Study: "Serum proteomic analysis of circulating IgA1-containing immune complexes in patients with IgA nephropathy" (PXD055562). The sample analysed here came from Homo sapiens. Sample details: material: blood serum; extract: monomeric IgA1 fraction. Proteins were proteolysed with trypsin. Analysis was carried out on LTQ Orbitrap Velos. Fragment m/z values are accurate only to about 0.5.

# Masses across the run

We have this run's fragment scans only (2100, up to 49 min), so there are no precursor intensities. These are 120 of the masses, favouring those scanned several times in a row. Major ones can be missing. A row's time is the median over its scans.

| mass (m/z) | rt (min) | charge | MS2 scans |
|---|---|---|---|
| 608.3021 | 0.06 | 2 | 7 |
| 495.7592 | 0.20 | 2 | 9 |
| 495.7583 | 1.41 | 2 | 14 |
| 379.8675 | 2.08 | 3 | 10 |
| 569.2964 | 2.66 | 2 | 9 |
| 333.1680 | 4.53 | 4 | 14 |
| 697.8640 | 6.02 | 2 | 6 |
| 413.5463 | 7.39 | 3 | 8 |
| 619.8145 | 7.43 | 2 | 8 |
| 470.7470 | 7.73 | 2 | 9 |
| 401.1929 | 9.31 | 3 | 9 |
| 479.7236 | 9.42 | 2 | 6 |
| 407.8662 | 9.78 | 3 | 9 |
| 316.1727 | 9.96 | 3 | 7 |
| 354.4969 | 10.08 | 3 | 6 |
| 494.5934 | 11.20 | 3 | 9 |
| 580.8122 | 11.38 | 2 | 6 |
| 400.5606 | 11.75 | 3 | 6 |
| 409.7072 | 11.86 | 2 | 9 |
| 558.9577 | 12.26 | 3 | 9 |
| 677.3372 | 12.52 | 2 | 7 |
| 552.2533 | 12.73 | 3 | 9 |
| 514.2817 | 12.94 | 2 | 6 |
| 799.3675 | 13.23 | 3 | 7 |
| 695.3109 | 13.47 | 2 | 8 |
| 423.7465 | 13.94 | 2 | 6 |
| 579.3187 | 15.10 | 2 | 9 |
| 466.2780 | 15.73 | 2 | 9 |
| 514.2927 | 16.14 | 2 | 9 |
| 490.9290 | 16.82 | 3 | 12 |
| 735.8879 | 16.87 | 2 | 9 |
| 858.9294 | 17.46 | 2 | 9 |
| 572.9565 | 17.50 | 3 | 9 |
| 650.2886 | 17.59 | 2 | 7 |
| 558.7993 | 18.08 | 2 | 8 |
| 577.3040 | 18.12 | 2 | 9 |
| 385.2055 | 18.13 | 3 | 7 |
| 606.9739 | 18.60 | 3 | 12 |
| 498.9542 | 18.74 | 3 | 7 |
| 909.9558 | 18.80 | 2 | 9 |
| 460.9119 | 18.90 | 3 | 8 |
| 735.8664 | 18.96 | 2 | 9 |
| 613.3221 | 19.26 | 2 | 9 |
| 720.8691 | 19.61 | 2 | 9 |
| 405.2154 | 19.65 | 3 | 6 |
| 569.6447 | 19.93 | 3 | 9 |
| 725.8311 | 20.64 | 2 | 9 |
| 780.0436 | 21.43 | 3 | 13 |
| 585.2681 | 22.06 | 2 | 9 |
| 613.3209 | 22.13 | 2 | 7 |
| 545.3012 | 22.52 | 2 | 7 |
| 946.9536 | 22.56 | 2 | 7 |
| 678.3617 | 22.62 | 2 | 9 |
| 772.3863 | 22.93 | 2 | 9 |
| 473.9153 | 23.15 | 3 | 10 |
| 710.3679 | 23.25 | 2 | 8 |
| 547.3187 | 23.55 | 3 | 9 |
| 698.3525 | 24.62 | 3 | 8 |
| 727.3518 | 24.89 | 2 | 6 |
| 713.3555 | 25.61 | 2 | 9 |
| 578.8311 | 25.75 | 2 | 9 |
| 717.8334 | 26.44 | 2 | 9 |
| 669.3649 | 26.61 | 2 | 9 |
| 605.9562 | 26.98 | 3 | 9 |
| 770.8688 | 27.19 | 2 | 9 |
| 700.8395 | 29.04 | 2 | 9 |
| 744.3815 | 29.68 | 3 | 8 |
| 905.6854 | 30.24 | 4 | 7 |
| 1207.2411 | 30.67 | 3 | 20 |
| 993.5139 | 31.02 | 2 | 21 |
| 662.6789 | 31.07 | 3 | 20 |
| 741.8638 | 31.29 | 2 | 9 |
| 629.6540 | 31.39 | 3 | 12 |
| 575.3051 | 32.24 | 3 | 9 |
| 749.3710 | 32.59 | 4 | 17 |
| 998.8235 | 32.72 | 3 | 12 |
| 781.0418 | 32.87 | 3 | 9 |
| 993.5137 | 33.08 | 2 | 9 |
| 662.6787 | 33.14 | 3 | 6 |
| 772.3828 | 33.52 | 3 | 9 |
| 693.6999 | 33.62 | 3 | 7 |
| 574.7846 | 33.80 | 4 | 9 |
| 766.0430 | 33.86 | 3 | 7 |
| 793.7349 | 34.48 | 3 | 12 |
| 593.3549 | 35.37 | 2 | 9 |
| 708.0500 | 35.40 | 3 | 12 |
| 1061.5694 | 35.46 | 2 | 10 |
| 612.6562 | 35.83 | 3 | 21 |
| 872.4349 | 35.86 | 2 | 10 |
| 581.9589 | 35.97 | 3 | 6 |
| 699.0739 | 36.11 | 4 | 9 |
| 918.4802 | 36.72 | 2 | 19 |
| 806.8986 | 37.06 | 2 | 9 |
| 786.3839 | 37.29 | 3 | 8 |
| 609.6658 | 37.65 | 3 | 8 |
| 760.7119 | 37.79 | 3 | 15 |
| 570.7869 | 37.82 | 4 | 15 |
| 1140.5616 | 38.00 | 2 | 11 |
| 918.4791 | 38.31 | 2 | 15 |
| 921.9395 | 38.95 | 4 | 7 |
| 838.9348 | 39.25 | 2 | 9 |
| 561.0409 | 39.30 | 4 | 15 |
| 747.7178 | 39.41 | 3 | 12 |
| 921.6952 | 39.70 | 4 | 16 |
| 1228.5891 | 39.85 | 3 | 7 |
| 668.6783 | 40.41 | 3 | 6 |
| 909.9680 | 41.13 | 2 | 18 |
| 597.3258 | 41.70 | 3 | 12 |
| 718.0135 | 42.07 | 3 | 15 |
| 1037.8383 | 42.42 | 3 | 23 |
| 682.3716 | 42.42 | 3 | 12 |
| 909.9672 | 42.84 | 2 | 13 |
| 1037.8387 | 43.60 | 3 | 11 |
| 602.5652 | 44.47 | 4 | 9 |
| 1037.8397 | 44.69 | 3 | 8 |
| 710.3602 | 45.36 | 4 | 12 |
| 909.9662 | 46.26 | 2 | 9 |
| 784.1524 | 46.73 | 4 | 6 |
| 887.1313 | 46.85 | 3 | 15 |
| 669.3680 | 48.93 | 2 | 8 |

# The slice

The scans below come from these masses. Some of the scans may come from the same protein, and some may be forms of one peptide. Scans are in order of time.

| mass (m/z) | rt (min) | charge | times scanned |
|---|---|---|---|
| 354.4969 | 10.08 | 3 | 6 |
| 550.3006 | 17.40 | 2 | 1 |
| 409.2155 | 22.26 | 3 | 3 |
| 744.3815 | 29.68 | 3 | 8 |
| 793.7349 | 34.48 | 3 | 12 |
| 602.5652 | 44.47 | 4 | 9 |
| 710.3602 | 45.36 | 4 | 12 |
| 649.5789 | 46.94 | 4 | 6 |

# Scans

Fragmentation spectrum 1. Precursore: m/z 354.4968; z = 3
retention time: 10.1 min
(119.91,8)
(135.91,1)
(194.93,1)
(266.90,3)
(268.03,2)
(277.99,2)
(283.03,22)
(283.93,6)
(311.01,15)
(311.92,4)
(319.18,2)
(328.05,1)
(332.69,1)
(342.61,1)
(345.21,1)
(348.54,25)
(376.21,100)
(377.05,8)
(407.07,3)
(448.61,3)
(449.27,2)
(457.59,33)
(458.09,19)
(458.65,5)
Candidate sequences:
1. FYSEKECR (prob. 99%)
Annotated peaks:
277.99 y2
407.07 y3
376.21 y6^2+
457.59 y7^2+
311.01 b2
448.61 y7-H2O^2+
283.03 a2
348.54 p-H2O^3+
119.91 imm(F)

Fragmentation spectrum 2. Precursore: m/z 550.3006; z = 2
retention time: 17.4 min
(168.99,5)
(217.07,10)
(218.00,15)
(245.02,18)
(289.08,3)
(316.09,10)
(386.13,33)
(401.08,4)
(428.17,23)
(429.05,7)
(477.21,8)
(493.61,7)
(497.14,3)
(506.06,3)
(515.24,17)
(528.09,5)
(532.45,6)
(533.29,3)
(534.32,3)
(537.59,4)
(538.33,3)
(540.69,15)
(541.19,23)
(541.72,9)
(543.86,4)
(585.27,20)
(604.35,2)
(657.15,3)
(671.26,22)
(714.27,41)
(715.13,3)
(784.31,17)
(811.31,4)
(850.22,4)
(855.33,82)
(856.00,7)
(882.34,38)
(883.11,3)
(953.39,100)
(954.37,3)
Candidate sequences:
1. LMALREPAAQ (prob. 99%)
Annotated peaks:
218.00 y2
289.08 y3
386.13 y4
515.24 y5
671.26 y6
784.31 y7
855.33 y8
428.17 y8^2+
493.61 y9^2+
245.02 b2
316.09 b3
585.27 b5
714.27 b6
811.31 b7
882.34 b8
953.39 b9
477.21 b9^2+
497.14 y5-H2O
217.07 a2
401.08 a4
541.19 p-H2O^2+
715.13 b6 13C
954.37 b9 13C

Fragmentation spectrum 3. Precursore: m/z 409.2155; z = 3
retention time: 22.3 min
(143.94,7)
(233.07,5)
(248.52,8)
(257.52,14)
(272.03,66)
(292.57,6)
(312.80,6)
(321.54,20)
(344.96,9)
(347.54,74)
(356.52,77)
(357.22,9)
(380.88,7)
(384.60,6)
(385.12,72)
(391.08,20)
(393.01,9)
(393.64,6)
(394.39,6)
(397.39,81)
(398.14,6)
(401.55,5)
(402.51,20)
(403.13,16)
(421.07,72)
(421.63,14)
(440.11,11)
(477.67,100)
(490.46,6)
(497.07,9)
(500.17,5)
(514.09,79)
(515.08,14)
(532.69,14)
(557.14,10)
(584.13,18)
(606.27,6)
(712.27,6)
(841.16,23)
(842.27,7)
Candidate sequences:
1. PGERGSQEIPR (prob. 99%)
Annotated peaks:
272.03 y2
385.12 y3
514.09 y4
257.52 y4^2+
321.54 y5^2+
393.64 y7^2+
440.11 b4
497.07 b5
584.13 b6
292.57 b6^2+
356.52 b7^2+
841.16 b8
421.07 b8^2+
477.67 b9^2+
384.60 y7-H2O^2+
347.54 b7-H2O^2+
403.13 p-H2O^3+
515.08 y4 13C
842.27 b8 13C

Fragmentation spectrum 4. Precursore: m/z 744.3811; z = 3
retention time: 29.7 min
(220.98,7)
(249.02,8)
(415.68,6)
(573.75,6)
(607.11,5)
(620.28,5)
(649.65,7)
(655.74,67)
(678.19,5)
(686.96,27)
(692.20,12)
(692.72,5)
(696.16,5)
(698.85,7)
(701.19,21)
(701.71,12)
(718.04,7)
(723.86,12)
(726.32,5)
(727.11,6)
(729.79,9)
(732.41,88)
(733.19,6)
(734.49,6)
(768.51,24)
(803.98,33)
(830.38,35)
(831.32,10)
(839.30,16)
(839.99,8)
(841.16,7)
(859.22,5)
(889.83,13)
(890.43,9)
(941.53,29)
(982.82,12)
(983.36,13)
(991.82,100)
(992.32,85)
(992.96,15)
Candidate sequences:
1. TFTCTAAYPESKTPLTATLSK (prob. 99%)
Annotated peaks:
620.28 y6
830.38 y8
415.68 y8^2+
573.75 y11^2+
686.96 y13^2+
768.51 y14^2+
803.98 y15^2+
839.30 y16^2+
889.83 y17^2+
941.53 y18^2+
991.82 y19^2+
249.02 b2
696.16 b7
859.22 b8
701.19 b13^2+
607.11 b6-H2O
692.20 b13-H2O^2+
220.98 a2
831.32 y8 13C

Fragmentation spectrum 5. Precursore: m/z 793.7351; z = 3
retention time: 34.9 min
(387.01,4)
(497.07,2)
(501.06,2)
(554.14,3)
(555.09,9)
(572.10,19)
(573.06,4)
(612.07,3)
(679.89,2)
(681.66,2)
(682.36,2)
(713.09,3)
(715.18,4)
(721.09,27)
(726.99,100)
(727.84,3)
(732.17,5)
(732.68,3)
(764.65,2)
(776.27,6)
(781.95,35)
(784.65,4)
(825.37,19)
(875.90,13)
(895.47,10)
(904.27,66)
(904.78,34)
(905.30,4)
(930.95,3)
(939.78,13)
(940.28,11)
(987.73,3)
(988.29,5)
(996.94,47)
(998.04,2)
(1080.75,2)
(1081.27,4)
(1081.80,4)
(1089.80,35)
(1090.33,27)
Candidate sequences:
1. SLWNAGTSVTCTLNHPSLPPQR (prob. 90%)
Annotated peaks:
732.68 y13^2+
781.95 y14^2+
825.37 y15^2+
875.90 y16^2+
904.27 y17^2+
939.78 y18^2+
996.94 y19^2+
1089.80 y20^2+
726.99 y20^3+
387.01 b3
501.06 b4
572.10 b5
895.47 y17-H2O^2+
721.09 y20-H2O^3+
555.09 b5-NH3
573.06 b5 13C

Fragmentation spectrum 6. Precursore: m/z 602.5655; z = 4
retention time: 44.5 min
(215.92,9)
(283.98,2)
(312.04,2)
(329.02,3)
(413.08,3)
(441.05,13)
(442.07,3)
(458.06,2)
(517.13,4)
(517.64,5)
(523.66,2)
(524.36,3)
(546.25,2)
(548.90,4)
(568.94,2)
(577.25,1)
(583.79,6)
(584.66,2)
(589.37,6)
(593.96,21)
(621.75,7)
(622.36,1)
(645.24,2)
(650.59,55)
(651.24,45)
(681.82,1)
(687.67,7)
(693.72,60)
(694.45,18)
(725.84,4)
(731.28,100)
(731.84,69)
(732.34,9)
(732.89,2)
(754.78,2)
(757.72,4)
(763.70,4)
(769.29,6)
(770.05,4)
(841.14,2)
Candidate sequences:
1. TNLESILSYPKDFTCVHQALK (prob. 99%)
Annotated peaks:
731.84 y19^3+
215.92 b2
329.02 b3
650.59 b17^3+
693.72 y12^2+ or y18^3+

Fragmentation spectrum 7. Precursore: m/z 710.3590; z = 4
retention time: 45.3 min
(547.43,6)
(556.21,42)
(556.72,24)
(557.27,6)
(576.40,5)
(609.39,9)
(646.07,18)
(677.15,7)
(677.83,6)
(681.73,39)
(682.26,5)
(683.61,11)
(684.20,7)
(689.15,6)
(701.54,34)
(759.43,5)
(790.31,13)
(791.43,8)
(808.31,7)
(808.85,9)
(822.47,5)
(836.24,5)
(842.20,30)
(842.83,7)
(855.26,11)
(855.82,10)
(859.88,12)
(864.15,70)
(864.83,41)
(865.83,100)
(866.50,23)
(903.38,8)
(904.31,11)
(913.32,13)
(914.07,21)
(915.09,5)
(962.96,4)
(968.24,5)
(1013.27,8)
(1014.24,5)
Candidate sequences:
1. DKATFTCFVVGSDLKDAHLTWEVAGK (prob. 99%)
Annotated peaks:
689.15 y6
790.31 y7
903.38 y8
556.21 y10^2+
913.32 y17^2+
609.39 y17^3+
962.96 y18^2+
842.20 y23^3+
865.83 y24^3+
1013.27 b9
864.83 b16^2+
968.24 b18^2+
683.61 b19^3+
904.31 y17-H2O^2+
646.07 b18^3+ or b6-H2O
791.43 y7 13C
1014.24 b9 13C

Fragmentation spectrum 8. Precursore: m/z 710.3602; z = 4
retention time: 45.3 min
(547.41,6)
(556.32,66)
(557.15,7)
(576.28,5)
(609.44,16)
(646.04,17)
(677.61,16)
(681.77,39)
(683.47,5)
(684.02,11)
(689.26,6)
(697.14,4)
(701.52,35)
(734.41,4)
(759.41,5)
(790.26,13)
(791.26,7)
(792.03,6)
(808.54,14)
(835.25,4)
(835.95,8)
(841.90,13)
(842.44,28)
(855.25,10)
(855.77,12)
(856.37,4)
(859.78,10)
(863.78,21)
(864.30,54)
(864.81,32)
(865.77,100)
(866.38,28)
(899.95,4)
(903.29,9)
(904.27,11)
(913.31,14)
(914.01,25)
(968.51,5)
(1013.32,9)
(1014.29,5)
The same precursor as scan 7 and at about the same time. Recurring here: scan 7's b18^2+, y6, y7, y8, y10^2+, y17^2+, y17^3+ and y24^3+.
Candidate sequences:
1. DKATFTCFVVGSDLKDAHLTWEVAGK (prob. 99%)
Annotated peaks:
689.26 y6
790.26 y7
903.29 y8
556.32 y10^2+
835.25 y15^2+
863.78 y16^2+
913.31 y17^2+
609.44 y17^3+
759.41 y21^3+
808.54 y22^3+
865.77 y24^3+
1013.32 b9
864.81 b16^2+
899.95 b17^2+
968.51 b18^2+
646.04 b18^3+ or b6-H2O
791.26 y7 13C
1014.29 b9 13C

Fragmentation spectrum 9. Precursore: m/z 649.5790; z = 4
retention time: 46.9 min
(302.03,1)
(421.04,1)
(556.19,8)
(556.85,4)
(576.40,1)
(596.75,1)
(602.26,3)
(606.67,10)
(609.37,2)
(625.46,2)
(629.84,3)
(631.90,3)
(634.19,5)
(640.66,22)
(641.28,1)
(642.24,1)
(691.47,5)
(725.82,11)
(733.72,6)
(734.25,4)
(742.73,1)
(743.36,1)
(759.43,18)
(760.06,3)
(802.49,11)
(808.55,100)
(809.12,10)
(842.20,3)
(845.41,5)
Candidate sequences:
1. ATFTCFVVGSDLKDAHLTWEVAGK (prob. 99%)
Annotated peaks:
691.47 y19^3+
759.43 y21^3+
808.55 y22^3+
842.20 y23^3+
802.49 y22-H2O^3+

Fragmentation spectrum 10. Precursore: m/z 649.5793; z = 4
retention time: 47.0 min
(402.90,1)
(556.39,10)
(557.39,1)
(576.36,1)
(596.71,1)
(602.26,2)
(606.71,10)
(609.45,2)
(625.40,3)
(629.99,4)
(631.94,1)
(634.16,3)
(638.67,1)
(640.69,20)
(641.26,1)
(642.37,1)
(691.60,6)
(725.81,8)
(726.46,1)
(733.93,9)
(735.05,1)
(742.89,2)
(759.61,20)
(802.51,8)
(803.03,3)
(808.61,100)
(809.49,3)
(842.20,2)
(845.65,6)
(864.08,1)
The same precursor as scan 9 and at about the same time. Shared peaks include that scan's y19^3+, y21^3+, y22^3+ and y23^3+.
Candidate sequences:
1. ATFTCFVVGSDLKDAHLTWEVAGK (prob. 99%)
Annotated peaks:
556.39 y10^2+
691.60 y19^3+
759.61 y21^3+
808.61 y22^3+
842.20 y23^3+
802.51 y22-H2O^3+
733.93 b14-H2O^2+

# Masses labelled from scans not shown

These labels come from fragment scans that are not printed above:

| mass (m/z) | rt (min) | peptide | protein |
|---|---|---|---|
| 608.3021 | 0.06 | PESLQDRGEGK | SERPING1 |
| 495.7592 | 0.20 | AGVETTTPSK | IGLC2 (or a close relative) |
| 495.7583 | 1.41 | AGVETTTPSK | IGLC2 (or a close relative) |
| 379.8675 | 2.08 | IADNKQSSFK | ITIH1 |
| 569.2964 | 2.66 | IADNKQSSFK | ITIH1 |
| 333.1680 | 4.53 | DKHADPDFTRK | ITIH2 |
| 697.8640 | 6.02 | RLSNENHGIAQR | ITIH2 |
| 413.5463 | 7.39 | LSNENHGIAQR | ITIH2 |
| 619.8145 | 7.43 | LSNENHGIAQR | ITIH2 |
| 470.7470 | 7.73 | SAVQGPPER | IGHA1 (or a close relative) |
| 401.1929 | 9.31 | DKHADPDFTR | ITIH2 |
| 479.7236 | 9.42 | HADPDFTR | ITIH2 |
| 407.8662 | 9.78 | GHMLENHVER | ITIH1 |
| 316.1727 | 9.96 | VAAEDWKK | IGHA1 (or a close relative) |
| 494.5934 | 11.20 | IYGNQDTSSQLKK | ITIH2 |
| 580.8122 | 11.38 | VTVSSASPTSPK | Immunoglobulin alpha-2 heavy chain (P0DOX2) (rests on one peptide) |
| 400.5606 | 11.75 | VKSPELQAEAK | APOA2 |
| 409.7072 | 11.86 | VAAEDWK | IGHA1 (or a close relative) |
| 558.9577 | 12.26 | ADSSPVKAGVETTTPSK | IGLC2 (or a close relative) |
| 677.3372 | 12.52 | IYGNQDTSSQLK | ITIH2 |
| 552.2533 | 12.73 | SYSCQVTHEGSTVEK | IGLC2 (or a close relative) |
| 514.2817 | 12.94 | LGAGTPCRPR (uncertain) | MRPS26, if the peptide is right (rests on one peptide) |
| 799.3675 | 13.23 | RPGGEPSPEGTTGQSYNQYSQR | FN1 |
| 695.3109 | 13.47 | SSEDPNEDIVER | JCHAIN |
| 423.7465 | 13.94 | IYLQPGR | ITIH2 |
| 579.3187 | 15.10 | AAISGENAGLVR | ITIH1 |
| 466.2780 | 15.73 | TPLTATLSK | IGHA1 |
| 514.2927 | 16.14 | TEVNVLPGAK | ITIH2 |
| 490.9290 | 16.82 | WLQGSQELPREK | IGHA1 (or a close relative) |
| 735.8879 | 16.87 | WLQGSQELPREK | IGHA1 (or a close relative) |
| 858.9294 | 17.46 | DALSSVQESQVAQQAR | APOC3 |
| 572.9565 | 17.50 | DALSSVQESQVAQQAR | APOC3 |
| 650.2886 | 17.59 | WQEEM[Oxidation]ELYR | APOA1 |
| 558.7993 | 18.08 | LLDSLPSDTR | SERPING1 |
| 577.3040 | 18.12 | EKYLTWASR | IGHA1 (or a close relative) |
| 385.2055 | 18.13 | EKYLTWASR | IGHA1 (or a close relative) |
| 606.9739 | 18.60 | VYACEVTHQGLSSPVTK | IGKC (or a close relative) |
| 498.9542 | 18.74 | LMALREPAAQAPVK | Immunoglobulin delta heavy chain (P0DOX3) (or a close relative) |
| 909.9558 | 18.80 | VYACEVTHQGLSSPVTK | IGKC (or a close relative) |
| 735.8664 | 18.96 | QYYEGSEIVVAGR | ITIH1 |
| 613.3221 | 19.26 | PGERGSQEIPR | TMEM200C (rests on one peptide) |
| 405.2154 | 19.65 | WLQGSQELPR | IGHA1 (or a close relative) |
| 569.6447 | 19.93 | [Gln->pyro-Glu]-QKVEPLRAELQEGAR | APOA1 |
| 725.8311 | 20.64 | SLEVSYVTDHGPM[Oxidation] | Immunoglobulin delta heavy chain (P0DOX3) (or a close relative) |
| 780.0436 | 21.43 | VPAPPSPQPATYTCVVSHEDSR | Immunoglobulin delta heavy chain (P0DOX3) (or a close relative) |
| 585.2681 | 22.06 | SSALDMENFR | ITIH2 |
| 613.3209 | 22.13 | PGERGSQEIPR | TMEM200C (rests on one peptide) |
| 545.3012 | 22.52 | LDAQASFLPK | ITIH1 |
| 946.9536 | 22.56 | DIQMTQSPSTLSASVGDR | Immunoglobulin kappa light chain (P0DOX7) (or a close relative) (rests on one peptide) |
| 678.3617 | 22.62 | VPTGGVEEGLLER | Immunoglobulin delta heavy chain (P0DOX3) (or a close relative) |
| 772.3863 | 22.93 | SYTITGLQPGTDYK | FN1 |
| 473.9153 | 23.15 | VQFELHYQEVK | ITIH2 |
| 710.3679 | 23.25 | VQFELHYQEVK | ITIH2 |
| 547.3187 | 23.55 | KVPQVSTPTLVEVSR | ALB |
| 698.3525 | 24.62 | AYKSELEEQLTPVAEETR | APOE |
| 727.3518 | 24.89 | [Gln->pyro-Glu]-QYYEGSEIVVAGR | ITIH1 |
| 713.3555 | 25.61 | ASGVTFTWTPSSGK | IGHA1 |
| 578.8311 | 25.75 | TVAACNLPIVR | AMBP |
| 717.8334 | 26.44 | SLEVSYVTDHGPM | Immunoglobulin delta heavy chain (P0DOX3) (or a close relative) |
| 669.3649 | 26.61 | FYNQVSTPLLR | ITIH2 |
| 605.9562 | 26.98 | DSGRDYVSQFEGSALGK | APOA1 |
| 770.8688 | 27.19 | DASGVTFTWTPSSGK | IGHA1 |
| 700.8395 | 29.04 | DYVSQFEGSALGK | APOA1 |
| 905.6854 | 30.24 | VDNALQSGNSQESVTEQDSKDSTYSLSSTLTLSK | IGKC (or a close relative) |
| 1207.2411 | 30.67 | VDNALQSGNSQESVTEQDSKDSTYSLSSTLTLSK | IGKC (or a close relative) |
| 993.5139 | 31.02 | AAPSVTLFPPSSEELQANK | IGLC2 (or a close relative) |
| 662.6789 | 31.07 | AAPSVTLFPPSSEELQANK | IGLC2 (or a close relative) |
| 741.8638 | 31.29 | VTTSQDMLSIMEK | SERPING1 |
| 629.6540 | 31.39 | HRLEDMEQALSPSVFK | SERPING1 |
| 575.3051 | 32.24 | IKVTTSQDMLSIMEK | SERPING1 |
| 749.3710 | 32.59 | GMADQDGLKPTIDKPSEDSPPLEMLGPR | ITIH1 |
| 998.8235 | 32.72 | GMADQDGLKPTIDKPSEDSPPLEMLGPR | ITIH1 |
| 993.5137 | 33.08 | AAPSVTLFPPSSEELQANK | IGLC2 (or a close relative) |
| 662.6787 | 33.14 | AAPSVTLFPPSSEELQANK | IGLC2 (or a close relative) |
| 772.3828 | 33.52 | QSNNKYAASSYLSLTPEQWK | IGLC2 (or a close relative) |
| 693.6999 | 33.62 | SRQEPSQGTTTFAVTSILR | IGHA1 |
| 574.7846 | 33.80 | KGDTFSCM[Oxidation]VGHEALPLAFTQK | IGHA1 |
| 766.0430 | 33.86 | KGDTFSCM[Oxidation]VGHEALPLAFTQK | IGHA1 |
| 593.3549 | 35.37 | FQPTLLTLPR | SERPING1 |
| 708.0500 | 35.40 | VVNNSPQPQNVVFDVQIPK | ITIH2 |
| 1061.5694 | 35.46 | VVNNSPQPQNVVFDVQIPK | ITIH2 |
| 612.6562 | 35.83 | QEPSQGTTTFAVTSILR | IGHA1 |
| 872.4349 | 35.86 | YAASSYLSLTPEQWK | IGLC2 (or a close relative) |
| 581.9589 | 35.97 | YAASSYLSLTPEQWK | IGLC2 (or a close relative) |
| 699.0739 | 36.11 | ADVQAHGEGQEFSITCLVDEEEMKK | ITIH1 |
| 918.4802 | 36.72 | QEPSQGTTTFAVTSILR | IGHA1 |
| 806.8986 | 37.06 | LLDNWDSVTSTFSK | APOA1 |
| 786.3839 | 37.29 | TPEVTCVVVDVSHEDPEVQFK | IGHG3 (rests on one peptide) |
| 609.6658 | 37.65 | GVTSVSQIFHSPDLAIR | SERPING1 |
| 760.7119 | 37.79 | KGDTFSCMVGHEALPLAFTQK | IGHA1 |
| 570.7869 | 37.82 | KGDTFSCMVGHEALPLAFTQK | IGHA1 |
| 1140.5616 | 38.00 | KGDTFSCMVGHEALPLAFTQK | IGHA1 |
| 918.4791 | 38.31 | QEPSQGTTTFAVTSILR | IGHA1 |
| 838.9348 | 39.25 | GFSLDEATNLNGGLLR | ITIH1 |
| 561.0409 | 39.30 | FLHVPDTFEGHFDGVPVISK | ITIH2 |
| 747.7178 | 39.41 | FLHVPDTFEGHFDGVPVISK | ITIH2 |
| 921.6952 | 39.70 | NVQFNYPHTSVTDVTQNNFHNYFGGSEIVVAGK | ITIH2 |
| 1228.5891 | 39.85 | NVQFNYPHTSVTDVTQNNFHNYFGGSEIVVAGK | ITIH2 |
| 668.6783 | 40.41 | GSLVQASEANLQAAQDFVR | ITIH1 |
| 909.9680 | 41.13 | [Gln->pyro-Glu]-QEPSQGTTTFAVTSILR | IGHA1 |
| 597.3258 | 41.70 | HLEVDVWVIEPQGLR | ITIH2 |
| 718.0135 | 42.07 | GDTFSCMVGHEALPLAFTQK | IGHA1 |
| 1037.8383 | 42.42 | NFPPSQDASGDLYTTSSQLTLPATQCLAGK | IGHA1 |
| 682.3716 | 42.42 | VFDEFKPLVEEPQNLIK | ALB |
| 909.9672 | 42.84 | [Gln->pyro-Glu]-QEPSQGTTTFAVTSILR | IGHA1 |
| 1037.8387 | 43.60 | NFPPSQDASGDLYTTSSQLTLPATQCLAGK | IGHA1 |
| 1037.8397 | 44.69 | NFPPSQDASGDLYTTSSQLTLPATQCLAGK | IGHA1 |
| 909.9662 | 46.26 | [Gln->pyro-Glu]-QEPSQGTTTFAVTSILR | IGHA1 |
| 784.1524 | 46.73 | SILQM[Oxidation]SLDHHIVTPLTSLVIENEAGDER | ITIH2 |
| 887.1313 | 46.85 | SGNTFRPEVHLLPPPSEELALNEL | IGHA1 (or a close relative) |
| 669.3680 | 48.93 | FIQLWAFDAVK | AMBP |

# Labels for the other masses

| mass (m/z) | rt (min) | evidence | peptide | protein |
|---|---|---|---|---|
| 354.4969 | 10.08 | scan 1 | FYSEKECR | AMBP |
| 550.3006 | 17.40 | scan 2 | LMALREPAAQ | Immunoglobulin delta heavy chain (P0DOX3) (or a close relative) |
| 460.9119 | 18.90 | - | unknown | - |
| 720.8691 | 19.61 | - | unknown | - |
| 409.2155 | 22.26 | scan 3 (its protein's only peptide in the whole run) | PGERGSQEIPR | TMEM200C (rests on one peptide) |
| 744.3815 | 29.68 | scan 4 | TFTCTAAYPESKTPLTATLSK | IGHA1 |
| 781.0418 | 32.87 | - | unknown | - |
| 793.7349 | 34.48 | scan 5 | SLWNAGTSVTCTLNHPSLPPQR | Immunoglobulin delta heavy chain (P0DOX3) (or a close relative) |
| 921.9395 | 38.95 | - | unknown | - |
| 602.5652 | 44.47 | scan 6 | TNLESILSYPKDFTCVHQALK | SERPING1 |
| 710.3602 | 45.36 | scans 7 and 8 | DKATFTCFVVGSDLKDAHLTWEVAGK | Immunoglobulin delta heavy chain (P0DOX3) (or a close relative) |
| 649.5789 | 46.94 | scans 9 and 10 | ATFTCFVVGSDLKDAHLTWEVAGK | Immunoglobulin delta heavy chain (P0DOX3) (or a close relative) |

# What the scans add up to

- Scans 2, 5, 7, 8, 9 and 10: 4 peptides of Immunoglobulin delta heavy chain (P0DOX3). These scans cover residues 313-338 and 368-399 of its 512 residues. Each could also come from a close relative.